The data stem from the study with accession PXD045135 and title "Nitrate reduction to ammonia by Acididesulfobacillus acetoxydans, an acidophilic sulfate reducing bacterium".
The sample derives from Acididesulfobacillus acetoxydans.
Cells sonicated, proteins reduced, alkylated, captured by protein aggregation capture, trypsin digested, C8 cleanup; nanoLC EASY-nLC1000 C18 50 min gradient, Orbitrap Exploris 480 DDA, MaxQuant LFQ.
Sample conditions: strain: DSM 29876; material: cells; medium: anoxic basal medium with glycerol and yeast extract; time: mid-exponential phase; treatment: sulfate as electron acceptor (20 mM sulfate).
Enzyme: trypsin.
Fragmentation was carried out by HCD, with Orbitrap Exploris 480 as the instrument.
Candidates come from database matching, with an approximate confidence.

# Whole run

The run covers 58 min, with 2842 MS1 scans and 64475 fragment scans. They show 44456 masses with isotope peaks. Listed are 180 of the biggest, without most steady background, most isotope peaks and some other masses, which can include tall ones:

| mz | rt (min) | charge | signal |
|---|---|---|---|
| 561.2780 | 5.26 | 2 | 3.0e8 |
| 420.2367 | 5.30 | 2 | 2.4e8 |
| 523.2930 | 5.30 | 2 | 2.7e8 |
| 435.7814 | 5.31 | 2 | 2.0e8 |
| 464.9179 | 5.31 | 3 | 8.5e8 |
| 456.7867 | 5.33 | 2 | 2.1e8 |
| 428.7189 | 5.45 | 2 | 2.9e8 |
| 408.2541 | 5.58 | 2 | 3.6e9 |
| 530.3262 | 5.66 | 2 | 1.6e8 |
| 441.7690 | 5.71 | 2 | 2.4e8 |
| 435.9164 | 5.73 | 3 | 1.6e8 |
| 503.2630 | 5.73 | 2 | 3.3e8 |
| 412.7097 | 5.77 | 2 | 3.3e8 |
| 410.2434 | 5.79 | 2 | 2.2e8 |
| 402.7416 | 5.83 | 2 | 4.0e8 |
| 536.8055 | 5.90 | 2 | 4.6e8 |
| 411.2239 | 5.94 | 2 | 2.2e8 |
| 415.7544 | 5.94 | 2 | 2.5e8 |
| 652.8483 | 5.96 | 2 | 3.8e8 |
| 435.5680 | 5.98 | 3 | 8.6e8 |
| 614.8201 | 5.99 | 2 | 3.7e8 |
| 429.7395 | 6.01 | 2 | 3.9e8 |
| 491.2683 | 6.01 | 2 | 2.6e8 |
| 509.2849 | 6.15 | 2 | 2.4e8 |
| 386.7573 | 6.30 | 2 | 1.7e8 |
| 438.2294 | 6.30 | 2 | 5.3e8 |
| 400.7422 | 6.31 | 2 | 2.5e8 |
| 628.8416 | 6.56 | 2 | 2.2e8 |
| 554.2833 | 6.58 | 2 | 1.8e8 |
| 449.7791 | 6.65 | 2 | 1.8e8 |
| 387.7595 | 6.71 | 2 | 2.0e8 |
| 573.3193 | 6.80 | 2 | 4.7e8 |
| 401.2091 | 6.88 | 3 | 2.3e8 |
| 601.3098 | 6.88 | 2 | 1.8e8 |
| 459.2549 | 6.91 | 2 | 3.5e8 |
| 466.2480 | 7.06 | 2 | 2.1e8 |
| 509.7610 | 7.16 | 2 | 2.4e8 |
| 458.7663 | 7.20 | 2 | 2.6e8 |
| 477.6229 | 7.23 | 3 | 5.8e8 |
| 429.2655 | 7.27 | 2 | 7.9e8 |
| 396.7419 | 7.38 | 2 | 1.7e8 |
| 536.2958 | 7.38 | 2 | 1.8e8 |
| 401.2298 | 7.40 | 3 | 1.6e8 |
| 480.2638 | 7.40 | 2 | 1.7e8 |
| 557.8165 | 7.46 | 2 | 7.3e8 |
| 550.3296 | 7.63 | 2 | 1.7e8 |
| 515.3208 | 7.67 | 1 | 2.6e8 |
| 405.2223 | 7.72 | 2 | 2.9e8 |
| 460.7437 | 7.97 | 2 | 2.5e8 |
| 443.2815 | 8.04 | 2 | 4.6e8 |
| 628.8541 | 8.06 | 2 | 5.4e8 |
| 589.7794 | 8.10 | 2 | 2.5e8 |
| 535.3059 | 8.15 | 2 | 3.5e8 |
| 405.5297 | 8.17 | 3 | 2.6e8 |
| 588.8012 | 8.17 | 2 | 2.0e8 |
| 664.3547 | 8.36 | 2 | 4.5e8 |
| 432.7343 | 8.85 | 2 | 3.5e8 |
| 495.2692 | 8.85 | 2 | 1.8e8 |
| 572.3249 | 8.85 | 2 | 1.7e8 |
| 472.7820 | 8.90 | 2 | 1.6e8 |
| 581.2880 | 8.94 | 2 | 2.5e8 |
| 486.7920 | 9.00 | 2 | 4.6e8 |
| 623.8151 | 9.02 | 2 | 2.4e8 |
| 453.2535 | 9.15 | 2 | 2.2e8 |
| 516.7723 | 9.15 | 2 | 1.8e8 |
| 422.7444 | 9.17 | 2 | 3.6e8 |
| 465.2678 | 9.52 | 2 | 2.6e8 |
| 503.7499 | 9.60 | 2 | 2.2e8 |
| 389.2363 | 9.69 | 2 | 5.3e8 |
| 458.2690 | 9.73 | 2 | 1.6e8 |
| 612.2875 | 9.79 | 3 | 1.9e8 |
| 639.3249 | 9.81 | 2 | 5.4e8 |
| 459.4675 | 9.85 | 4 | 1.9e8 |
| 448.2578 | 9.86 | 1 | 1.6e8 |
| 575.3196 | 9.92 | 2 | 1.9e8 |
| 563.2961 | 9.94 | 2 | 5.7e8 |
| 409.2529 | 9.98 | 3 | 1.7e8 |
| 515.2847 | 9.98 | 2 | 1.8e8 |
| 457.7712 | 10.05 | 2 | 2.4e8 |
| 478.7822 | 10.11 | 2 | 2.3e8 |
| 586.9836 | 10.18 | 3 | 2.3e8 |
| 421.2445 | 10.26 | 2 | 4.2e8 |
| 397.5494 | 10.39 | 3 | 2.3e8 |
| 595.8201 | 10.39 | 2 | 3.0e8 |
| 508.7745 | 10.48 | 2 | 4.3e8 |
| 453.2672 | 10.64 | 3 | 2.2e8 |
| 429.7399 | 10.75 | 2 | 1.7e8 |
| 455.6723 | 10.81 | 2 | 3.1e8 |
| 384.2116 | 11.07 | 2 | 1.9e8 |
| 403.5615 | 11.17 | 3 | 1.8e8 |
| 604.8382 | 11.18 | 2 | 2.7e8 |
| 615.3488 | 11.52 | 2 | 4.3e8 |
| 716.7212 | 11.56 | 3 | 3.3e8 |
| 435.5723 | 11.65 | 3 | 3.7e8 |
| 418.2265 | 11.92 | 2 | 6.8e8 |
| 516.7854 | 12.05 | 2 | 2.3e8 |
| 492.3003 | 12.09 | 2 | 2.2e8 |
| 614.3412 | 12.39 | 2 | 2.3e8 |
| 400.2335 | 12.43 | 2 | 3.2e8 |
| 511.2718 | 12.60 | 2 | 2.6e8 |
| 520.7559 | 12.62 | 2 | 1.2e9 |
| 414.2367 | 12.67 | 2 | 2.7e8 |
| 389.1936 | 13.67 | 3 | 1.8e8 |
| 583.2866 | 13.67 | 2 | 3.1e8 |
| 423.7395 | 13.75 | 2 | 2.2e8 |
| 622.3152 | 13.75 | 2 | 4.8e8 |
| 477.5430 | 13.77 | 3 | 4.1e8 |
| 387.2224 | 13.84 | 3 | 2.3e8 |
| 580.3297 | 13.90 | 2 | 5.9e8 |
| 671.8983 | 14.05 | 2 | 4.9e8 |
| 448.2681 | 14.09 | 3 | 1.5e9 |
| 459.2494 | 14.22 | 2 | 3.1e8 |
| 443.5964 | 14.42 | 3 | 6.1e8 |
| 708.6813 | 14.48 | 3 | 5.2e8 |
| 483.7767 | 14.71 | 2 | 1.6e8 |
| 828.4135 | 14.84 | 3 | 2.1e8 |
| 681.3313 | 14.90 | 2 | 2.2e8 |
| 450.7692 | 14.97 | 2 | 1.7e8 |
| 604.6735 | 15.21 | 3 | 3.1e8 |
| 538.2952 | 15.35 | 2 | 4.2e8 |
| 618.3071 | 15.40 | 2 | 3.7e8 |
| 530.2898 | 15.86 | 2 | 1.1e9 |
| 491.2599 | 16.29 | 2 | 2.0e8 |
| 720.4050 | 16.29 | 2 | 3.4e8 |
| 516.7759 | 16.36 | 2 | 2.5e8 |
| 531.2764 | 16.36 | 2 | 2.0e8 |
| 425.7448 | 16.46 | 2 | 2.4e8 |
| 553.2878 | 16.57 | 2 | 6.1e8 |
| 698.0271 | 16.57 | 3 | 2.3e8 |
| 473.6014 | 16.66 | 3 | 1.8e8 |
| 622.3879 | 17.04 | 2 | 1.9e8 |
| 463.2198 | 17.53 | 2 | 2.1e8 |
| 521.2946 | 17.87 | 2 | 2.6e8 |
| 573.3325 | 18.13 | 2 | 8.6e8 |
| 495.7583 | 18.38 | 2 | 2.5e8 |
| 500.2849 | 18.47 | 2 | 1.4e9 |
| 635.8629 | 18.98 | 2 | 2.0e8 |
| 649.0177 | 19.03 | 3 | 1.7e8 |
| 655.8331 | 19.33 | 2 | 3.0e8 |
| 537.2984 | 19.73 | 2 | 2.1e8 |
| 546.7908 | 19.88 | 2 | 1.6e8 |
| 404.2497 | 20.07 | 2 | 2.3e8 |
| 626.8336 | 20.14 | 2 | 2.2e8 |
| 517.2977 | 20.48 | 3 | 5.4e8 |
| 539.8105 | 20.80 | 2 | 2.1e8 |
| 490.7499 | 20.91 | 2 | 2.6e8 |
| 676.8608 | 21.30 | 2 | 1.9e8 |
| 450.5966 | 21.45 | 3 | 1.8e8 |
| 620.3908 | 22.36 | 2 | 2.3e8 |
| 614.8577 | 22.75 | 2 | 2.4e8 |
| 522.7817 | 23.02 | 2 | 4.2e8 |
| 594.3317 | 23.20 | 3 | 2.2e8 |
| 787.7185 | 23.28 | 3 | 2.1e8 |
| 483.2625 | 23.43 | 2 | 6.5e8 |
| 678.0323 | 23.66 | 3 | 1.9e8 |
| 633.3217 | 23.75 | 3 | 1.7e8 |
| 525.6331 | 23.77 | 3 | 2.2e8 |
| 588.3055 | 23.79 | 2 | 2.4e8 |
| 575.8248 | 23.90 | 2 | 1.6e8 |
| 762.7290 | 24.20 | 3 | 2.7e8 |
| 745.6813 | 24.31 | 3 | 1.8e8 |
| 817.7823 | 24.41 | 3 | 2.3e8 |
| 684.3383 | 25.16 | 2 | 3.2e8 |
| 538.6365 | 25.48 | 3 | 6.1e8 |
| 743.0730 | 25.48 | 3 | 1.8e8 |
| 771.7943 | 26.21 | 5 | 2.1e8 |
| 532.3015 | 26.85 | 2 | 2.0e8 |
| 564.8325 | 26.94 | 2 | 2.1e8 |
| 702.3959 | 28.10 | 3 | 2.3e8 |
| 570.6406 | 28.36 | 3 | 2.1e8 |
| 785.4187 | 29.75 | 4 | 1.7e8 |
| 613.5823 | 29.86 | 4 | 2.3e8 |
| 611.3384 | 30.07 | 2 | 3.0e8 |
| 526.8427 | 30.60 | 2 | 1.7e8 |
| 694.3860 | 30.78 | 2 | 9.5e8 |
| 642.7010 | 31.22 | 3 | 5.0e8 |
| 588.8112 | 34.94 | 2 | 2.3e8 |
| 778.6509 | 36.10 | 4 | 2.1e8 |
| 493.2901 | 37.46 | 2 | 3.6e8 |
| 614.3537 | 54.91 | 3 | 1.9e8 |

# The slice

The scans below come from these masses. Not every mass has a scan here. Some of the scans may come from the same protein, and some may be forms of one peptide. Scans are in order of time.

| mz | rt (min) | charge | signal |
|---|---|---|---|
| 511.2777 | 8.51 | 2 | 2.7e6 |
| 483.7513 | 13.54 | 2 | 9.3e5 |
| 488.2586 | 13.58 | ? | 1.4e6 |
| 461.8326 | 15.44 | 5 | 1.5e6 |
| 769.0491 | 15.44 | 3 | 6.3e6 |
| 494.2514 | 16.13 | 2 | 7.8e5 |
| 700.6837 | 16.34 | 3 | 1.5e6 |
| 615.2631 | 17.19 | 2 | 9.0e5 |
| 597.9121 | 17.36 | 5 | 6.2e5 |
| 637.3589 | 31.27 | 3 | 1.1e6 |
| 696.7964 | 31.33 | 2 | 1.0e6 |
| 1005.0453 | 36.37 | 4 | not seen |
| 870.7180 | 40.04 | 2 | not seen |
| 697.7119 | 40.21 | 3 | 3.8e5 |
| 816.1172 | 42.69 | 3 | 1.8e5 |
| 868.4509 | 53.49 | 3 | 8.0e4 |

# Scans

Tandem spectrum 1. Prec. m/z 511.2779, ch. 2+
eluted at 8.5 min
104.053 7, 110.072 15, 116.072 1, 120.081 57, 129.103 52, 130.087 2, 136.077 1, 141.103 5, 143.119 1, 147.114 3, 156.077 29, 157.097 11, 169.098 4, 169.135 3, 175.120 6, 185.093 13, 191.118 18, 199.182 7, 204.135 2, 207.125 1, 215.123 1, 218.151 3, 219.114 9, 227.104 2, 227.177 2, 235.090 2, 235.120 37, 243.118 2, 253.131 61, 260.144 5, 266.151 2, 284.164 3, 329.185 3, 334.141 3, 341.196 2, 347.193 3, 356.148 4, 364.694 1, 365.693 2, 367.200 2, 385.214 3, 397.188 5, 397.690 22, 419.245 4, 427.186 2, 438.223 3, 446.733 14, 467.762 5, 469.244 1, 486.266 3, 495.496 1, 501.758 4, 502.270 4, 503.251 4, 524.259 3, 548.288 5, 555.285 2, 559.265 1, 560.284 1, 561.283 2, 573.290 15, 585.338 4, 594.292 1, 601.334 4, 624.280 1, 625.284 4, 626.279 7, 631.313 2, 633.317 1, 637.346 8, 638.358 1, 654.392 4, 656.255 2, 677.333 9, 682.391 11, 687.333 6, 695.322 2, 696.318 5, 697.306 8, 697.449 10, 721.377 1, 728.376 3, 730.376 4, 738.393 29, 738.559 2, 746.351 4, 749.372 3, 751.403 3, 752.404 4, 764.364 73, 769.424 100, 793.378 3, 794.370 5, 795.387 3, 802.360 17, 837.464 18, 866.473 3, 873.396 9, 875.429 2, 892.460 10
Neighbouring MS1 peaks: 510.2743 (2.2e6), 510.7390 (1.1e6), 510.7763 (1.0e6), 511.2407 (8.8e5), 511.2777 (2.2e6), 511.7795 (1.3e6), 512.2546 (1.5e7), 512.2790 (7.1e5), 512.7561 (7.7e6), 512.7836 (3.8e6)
Peak identities: 156.077 = y1 | 253.131 = y2 | 524.259 = y4 | 637.346 = y5 | 738.393 = y6 | 837.464 = y7 | 467.762 = y8++ | 185.093 = b2 | 284.164 = b3 | 385.214 = b4 | 654.392 = b6 | 769.424 = b7 | 866.473 = b8 | 235.120 = y2-H2O | 266.151 = b3-H2O | 367.200 = b4-H2O | 751.403 = b7-H2O | 752.404 = b7-NH3 | 157.097 = a2 | 502.270 = precursor-H2O++ | 486.266 = internal TLRD | 682.391 = internal PVTLRD | 110.072 = immonium H
Proposed peptide: SPVTLRDPH [very high, 99%]

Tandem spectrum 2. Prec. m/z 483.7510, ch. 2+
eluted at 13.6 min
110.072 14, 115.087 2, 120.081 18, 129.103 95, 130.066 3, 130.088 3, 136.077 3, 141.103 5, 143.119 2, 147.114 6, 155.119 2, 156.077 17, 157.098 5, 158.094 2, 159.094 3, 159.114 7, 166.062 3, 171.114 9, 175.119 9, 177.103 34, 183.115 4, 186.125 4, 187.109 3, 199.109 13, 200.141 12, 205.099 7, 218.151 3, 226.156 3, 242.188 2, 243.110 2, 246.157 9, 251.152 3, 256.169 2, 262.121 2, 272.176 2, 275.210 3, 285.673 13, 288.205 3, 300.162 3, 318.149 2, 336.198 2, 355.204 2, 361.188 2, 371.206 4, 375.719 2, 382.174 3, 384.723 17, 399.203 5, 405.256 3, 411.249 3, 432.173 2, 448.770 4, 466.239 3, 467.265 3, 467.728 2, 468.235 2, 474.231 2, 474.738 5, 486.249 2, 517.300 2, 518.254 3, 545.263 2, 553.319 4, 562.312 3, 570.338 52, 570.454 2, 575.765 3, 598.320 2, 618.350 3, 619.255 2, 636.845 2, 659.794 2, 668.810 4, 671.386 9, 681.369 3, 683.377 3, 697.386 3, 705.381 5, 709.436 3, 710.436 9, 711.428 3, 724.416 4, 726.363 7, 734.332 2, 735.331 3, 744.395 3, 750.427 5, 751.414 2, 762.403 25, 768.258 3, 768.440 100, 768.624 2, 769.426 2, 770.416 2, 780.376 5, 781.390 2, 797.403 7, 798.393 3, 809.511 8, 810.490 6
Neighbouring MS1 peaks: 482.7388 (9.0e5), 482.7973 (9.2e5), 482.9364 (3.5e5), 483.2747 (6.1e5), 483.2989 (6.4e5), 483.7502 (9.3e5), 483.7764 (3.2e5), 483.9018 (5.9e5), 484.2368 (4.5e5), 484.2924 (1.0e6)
Peak identities: 147.114 = y1 | 218.151 = y2 | 517.300 = y5 | 618.350 = y6 | 705.381 = y7 | 762.403 = y8 | 205.099 = b2 | 262.121 = b3 | 129.103 = y1-H2O | 130.088 = y1-NH3 | 200.141 = y2-H2O | 744.395 = y8-H2O | 177.103 = a2 | 120.081 = immonium F
Proposed peptide: GFGSTADIAK [very high, 99%]

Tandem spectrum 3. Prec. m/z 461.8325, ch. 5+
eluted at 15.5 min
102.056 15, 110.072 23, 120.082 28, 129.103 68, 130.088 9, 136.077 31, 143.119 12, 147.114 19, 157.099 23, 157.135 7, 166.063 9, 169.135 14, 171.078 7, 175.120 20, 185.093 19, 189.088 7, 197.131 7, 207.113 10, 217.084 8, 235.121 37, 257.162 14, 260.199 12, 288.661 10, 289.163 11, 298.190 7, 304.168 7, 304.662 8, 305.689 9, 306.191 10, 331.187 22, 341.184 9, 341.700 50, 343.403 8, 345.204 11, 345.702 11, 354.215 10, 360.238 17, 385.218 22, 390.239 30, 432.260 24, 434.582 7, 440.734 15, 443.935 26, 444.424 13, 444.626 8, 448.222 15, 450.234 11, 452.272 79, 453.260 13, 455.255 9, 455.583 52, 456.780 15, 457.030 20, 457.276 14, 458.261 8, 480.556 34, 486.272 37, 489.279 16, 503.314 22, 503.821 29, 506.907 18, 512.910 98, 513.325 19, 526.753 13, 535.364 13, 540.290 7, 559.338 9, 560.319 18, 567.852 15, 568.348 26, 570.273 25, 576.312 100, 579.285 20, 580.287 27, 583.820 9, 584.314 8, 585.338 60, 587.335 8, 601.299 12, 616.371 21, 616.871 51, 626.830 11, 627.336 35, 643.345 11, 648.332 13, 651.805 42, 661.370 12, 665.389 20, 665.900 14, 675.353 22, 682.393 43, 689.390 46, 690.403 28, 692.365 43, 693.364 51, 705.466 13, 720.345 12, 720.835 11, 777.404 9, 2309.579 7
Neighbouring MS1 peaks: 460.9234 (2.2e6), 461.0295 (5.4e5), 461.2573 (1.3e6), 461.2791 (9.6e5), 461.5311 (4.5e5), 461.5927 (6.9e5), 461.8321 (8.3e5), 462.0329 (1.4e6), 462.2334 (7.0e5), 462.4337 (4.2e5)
Peak identities: 175.120 = y1 | 304.168 = y2 | 432.260 = y3 | 560.319 = y4 | 661.370 = y5 | 331.187 = y5++ | 526.753 = y8++ | 570.273 = y9++ | 651.805 = y10++ | 720.345 = y11++ | 480.556 = y11+++ | 512.910 = y12+++ | 444.424 = y18^5 | 185.093 = b2 | 385.218 = b7++ | 157.099 = a2 | 486.272 = internal TLRD | 682.393 = internal PVTLRD | 102.056 = immonium E | 110.072 = immonium H | 120.082 = immonium F | 136.077 = immonium Y | 444.626 = y18^5 isotope
Proposed peptide: SPVTLRDPHYSEFDTQKER [very high, 99%]
Likely co-fragmented peptide: KSSFELLSEGRK [z=3] - 147.114 = y1 | 360.238 = y3 | 450.234 = b4 | 489.279 = y4 | 576.312 = y5 | 579.285 = b5 | 692.365 = b6

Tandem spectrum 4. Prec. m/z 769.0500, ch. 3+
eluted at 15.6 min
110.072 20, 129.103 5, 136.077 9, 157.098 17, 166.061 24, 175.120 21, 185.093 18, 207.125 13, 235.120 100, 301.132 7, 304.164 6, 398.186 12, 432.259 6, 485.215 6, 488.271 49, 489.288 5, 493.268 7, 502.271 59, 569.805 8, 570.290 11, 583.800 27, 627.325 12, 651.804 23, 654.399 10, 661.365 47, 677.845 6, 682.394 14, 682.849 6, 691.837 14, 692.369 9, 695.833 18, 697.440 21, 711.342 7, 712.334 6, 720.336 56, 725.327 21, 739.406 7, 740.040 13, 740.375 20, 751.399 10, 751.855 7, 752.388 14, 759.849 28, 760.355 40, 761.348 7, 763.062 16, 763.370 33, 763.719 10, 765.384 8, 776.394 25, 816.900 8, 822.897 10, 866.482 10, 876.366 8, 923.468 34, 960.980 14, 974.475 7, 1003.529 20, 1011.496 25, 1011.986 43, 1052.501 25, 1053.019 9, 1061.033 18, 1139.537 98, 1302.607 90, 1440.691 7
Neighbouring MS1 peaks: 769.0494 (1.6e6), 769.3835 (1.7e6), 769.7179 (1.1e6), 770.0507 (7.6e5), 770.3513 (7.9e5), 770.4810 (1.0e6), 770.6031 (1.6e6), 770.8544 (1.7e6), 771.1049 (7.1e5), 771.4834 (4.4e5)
Same neutral mass as scan 3, at another charge and at about the same time. Shared peaks include scan 3's b2, y1, y2, y3, y5, y10++ and y11++.
Peak identities: 175.120 = y1 | 304.164 = y2 | 432.259 = y3 | 661.365 = y5 | 776.394 = y6 | 923.468 = y7 | 1052.501 = y8 | 1139.537 = y9 | 1302.607 = y10 | 651.804 = y10++ | 720.336 = y11++ | 960.980 = y15++ | 1011.496 = y16++ | 1061.033 = y17++ | 740.040 = y18+++ | 185.093 = b2 | 654.399 = b6 | 866.482 = b8 | 1003.529 = b9 | 502.271 = b9++ | 583.800 = b10++ | 627.325 = b11++ | 691.837 = b12++ | 765.384 = b13++ | 822.897 = b14++ | 711.342 = y11-H2O++ | 759.849 = y12-H2O++ | 760.355 = y12-NH3++ | 751.399 = b7-H2O | 752.388 = b7-NH3 | 493.268 = b9-H2O++ | 682.849 = b12-H2O++ | 157.098 = a2 | 763.062 = precursor-H2O+++ | 763.370 = precursor-NH3+++ | 207.125 = internal PH-CO | 235.120 = internal PH | 301.132 = internal HY | 398.186 = internal PHY | 485.215 = internal PHYS | 682.394 = internal PVTLRD | 110.072 = immonium H | 136.077 = immonium Y | 740.375 = y18+++ isotope
Proposed peptide: SPVTLRDPHYSEFDTQKER [very high, 99%]

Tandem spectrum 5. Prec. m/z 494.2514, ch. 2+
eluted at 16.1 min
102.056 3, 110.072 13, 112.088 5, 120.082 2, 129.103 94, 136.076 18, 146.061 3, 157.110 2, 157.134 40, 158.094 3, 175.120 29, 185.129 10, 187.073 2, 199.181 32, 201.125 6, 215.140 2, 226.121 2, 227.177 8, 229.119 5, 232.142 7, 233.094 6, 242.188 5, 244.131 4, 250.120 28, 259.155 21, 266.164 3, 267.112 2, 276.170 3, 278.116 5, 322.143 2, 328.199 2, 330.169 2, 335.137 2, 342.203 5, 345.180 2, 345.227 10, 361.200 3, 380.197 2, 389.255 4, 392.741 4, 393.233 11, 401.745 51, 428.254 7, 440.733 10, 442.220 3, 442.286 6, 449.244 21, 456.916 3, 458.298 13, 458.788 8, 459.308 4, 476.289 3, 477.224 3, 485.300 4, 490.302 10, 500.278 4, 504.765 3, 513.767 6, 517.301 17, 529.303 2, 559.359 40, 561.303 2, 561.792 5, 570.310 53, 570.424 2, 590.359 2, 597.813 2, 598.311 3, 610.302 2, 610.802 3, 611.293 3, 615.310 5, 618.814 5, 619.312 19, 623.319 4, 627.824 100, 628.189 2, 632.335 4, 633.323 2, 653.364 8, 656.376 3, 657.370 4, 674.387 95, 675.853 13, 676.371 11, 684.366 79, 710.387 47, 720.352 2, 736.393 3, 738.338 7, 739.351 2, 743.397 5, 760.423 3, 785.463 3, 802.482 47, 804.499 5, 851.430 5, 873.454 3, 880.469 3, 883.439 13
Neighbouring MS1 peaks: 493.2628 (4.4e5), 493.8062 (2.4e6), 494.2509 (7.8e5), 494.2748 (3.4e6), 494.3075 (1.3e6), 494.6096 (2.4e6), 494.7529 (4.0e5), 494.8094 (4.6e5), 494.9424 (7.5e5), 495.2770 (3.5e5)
Peak identities: 175.120 = y1 | 276.170 = y2 | 389.255 = y3 | 490.302 = y4 | 653.364 = y5 | 710.387 = y6 | 873.454 = y7 | 278.116 = b2 | 335.137 = b3 | 157.110 = y1-H2O | 158.094 = y1-NH3 | 250.120 = a2 | 112.088 = immonium R-NH3 | 136.076 = immonium Y
Proposed peptide: NYGYTLTR [high, 90%]
Likely co-fragmented peptide: ALKDTLLGR [z=2] - 185.129 = b2 | 232.142 = y2 | 345.227 = y3 | 428.254 = b4 | 529.303 = b5 | 559.359 = y5 | 674.387 = y6 | 802.482 = y7

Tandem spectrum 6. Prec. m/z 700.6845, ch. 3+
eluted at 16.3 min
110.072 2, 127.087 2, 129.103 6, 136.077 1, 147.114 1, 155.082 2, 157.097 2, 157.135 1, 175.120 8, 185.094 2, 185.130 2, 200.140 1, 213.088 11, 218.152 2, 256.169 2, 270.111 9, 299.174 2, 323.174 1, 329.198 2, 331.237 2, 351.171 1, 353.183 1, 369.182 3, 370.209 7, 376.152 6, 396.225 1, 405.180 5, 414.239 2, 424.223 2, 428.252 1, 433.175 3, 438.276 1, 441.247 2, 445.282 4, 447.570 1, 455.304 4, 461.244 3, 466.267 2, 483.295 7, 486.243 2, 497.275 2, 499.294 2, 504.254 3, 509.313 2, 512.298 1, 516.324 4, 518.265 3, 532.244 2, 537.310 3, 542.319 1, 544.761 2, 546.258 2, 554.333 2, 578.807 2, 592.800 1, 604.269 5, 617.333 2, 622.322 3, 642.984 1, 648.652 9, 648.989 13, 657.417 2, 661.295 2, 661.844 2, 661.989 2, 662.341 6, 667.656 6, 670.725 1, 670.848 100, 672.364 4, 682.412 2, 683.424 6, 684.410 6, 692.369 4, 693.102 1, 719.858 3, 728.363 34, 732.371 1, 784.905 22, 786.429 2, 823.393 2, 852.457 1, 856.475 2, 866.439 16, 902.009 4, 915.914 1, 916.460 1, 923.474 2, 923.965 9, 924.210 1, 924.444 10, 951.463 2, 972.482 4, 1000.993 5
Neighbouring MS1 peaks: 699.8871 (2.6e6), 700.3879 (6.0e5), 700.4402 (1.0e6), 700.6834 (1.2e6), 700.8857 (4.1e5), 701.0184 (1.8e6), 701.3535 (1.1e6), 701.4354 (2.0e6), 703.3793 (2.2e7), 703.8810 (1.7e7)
Peak identities: 175.120 = y1 | 329.198 = y3 | 542.319 = y5 | 856.475 = y9 | 497.275 = y10++ | 578.807 = y11++ | 622.322 = y12++ | 670.848 = y13++ | 728.363 = y14++ | 784.905 = y15++ | 866.439 = y16++ | 972.482 = y18++ | 648.652 = y18+++ | 1000.993 = y19++ | 157.097 = b2 | 369.182 = b4 | 532.244 = b5 | 661.844 = y13-H2O++ | 662.341 = y13-NH3++ | 719.858 = y14-NH3++ | 351.171 = b4-H2O | 129.103 = a2 | 127.087 = internal GP-CO | 155.082 = internal GP | 185.094 = internal PS | 213.088 = internal PD | 270.111 = internal GPD | 376.152 = internal PDY | 433.175 = internal GPDY | 604.269 = internal PDYID | 110.072 = immonium H | 136.077 = immonium Y | 648.989 = y18+++ isotope
Proposed peptide: VGPDYIDPSYHAAATGRPGR [very high, 99%]

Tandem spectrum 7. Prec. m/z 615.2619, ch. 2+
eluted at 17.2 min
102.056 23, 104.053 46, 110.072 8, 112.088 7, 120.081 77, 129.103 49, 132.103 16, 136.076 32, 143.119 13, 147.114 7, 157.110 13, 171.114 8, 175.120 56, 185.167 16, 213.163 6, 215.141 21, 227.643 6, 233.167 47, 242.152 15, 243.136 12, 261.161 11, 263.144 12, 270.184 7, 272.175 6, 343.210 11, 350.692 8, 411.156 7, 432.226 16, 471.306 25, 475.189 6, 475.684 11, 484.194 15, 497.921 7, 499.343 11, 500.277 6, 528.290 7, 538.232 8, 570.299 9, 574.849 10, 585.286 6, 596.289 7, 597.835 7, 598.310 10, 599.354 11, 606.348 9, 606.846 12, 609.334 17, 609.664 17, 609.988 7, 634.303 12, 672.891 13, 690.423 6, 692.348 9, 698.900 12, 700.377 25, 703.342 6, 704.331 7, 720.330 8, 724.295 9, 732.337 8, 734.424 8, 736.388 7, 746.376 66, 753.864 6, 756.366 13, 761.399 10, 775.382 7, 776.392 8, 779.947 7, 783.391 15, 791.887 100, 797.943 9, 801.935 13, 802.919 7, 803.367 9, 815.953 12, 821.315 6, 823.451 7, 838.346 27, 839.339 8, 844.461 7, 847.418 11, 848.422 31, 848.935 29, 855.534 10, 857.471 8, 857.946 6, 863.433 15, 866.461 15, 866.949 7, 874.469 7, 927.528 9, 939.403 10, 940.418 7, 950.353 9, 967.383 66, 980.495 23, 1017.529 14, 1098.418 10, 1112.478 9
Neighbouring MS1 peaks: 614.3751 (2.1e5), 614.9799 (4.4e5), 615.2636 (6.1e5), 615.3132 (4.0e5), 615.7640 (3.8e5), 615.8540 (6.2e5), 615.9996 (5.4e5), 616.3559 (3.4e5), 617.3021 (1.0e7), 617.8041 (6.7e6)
Peak identities: 132.103 = y1 | 263.144 = y2 | 171.114 = b2 | 538.232 = b5 | 724.295 = b7 | 838.346 = b8 | 967.383 = b9 | 484.194 = b9++ | 1098.418 = b10 | 821.315 = b8-NH3 | 411.156 = b8-NH3++ | 950.353 = b9-NH3 | 475.189 = b9-H2O++ | 475.684 = b9-NH3++ | 143.119 = a2 | 102.056 = immonium E | 104.053 = immonium M | 110.072 = immonium H
Proposed peptide: LGHDDEGNEML [very high, 99%]

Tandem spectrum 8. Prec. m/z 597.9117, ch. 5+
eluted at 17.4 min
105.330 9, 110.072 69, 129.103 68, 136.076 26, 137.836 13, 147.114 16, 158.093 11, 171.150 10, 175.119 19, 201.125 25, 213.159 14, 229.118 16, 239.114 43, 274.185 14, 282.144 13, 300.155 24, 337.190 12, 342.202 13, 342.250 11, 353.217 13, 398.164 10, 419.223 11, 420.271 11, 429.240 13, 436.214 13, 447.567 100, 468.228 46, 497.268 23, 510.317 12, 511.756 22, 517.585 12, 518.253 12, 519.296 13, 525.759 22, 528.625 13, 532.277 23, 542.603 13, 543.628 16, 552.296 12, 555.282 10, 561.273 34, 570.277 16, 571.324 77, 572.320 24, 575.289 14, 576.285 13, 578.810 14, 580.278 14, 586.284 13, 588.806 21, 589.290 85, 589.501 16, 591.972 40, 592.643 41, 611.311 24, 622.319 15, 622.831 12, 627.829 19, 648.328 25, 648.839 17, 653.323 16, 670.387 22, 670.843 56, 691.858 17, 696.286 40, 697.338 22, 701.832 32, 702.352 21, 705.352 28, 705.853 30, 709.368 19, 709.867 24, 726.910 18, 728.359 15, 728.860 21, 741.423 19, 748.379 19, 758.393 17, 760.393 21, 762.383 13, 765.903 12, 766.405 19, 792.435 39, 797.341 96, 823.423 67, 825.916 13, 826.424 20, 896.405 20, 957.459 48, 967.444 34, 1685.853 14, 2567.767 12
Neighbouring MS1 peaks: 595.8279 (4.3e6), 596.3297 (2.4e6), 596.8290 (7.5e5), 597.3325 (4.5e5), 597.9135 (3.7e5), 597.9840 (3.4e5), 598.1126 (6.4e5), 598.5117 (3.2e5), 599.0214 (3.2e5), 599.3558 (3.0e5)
Compared with scan 6, the neutral mass is about 885.49 Da heavier. Recurring here: scan 6's y1, y10++, y11++, y12++, y13++ and y14++.
Peak identities: 175.119 = y1 | 497.268 = y10++ | 578.810 = y11++ | 622.319 = y12++ | 670.843 = y13++ | 447.567 = y13+++ | 728.359 = y14++ | 555.282 = y26^5 | 758.393 = b7 | 627.829 = b12++ | 709.368 = b13++ | 765.903 = b14++ | 823.423 = b15++ | 158.093 = y1-NH3 | 110.072 = immonium H | 136.076 = immonium Y | 709.867 = b13++ isotope | 728.860 = y14++ isotope | 766.405 = b14++ isotope
Proposed peptide: GRPVQGYKVGPDYIDPSYHAAATGRPGR [high, 90%]

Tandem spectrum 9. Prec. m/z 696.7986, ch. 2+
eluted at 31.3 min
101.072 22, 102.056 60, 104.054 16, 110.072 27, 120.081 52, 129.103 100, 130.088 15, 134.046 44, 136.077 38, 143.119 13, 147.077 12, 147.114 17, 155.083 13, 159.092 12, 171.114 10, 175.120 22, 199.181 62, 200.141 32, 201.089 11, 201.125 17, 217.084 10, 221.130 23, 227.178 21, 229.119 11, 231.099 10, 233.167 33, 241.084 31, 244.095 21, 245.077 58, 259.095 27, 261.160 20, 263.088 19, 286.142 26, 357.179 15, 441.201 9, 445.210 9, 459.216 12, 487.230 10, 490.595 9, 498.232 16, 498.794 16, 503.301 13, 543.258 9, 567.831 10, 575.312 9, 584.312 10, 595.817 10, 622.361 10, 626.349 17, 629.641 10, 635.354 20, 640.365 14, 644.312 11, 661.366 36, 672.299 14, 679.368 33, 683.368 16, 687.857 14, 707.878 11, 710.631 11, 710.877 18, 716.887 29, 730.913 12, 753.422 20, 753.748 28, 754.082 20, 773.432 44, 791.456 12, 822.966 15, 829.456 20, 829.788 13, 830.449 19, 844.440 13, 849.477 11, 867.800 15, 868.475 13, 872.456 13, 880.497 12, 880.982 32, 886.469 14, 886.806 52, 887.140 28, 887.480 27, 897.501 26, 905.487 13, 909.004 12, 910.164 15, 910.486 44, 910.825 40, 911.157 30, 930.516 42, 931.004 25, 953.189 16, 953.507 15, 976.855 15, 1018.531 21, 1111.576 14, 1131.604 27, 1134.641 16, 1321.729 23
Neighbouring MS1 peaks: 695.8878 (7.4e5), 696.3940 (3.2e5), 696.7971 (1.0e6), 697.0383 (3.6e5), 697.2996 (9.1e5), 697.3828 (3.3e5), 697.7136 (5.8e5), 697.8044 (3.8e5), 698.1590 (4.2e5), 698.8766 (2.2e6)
Peak identities: 134.046 = y1 | 263.088 = y2 | 171.114 = b2 | 286.142 = b3 | 357.179 = b4 | 543.258 = b5 | 672.299 = b6 | 245.077 = y2-H2O | 143.119 = a2 | 644.312 = a6 | 102.056 = immonium E | 159.092 = immonium W
Proposed peptide: VADAWESLEEED [high, 90%]

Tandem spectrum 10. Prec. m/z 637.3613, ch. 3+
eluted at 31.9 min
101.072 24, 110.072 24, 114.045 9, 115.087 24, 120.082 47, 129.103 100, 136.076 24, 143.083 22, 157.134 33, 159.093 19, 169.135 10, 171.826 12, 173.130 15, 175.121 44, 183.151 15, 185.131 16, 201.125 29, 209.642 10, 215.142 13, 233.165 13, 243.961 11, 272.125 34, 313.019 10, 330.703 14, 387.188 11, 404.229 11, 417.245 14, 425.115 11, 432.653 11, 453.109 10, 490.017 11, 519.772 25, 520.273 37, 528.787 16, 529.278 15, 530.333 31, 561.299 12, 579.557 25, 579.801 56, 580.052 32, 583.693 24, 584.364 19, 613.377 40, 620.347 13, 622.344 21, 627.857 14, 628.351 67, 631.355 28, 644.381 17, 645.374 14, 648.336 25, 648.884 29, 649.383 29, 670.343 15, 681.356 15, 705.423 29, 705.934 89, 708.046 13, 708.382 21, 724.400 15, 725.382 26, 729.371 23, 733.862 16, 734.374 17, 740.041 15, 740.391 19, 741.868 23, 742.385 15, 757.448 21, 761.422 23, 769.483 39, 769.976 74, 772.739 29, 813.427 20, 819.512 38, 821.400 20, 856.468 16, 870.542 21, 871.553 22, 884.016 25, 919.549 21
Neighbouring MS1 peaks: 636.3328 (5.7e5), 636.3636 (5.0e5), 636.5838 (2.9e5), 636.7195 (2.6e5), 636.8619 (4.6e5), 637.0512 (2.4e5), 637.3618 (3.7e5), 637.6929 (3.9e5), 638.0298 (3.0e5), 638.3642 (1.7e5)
Peak identities: no assignments
Proposed peptide: not identified

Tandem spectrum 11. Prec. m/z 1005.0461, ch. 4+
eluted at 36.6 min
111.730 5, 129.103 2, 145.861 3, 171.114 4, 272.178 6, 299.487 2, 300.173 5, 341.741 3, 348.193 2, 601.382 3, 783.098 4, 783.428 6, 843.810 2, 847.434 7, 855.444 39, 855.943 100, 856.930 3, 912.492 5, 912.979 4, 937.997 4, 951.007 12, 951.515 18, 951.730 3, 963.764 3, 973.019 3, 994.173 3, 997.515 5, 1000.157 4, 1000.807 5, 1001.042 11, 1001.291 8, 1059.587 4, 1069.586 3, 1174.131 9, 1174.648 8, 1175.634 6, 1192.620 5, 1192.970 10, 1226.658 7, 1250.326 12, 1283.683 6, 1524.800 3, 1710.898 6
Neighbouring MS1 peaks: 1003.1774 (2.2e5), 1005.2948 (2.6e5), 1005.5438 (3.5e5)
Peak identities: no assignments
Proposed peptide: not identified

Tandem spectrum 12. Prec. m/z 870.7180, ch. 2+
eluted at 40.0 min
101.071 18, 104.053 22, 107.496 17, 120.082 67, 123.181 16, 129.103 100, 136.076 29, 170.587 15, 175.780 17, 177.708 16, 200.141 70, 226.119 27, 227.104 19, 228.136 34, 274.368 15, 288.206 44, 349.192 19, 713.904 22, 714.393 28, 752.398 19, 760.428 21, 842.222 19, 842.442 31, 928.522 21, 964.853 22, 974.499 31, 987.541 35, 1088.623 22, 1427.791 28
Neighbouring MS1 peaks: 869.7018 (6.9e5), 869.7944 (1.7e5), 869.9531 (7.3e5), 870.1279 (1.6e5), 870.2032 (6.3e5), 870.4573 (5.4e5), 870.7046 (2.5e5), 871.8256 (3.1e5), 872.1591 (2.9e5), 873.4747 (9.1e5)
Peak identities: no assignments
Proposed peptide: no reliable match

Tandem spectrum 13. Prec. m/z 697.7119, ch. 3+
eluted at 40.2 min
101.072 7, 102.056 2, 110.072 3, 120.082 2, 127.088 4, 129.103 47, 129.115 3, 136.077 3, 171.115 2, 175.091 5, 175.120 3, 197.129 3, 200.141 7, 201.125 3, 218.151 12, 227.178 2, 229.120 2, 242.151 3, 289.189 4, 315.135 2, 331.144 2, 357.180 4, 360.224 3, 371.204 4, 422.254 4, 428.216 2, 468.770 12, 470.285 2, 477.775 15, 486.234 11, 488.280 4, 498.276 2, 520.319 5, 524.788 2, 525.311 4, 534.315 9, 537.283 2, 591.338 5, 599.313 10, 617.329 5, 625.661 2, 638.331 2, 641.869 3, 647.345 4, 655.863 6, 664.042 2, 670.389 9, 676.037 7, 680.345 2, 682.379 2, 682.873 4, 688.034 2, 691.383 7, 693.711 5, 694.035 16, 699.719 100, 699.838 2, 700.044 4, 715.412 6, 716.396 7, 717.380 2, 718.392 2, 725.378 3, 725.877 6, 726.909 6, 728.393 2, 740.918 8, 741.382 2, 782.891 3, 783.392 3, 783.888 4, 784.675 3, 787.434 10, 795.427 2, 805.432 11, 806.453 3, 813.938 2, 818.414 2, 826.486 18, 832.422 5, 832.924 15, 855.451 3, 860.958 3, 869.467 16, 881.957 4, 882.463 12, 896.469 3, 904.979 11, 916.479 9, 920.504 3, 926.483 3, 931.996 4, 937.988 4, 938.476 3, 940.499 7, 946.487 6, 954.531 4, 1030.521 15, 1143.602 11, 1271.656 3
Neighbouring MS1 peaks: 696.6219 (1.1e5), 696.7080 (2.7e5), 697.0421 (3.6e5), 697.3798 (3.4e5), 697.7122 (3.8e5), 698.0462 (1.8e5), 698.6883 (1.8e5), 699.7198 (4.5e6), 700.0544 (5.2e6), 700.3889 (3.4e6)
Peak identities: no assignments
Proposed peptide: no peptide assigned

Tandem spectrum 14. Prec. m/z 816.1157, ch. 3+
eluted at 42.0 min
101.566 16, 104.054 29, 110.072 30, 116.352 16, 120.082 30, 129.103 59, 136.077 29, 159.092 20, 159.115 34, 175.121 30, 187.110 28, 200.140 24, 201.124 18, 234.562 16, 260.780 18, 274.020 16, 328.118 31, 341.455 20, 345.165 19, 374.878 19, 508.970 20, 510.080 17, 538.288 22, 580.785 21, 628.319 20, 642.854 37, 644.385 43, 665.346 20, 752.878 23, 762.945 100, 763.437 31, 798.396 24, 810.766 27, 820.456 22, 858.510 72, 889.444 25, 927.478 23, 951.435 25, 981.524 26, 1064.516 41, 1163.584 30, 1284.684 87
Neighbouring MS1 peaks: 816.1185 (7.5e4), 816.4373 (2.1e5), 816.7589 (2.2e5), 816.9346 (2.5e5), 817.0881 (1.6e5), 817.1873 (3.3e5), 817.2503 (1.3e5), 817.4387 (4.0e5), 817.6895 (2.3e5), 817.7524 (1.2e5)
Peak identities: no assignments
Proposed peptide: no peptide assigned

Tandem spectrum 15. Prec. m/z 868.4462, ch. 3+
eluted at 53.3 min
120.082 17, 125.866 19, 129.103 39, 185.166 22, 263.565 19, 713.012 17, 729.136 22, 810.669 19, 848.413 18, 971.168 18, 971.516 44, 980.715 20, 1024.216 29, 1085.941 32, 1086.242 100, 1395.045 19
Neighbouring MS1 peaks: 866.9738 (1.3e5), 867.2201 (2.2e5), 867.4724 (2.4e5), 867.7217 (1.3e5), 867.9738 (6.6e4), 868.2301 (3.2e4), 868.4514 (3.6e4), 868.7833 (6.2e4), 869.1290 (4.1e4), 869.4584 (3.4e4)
Peak identities: no assignments
Proposed peptide: not identified

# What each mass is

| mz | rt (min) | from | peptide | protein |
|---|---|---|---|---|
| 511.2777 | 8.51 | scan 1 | SPVTLRDPH | Uncharacterized protein (A0A8S0W8L4) |
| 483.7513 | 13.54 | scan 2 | GFGSTADIAK | cbiA |
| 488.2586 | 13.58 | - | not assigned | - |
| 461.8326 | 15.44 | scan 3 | SPVTLRDPHYSEFDTQKER | Uncharacterized protein (A0A8S0W8L4) |
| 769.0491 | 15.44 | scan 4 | SPVTLRDPHYSEFDTQKER | Uncharacterized protein (A0A8S0W8L4) |
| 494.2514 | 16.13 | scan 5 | NYGYTLTR | Aminotransferase (A0A8S0XCI3) |
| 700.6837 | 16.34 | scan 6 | VGPDYIDPSYHAAATGRPGR | cbiA |
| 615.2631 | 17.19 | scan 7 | LGHDDEGNEML | UPF0473 protein DEACI_1497 (A0A8S0Y337) |
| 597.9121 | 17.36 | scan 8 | GRPVQGYKVGPDYIDPSYHAAATGRPGR | cbiA |
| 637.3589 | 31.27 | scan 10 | not assigned | - |
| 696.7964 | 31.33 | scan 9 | VADAWESLEEED | UPF0473 protein DEACI_1497 (A0A8S0Y337) |
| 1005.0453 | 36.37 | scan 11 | not assigned | - |
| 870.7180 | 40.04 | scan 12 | not assigned | - |
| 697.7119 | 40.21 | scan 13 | not assigned | - |
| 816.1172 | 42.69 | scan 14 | not assigned | - |
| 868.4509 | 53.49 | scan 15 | not assigned | - |

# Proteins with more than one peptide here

- Scans 1, 3 and 4: 2 peptides of Uncharacterized protein (DEACI_2570, A0A8S0W8L4). These scans cover residues 12-30 of its 41 residues.
- Scans 2, 6 and 8: 3 peptides of Cobyrinate a,c-diamide synthase (cbiA, A0A8S0WZD9). These scans cover residues 32-59 and 100-109 of its 525 residues.
- Scans 7 and 9: 2 peptides of UPF0473 protein DEACI_1497 (DEACI_1497, A0A8S0Y337). These scans cover residues 132-142 and 154-165 of its 165 residues.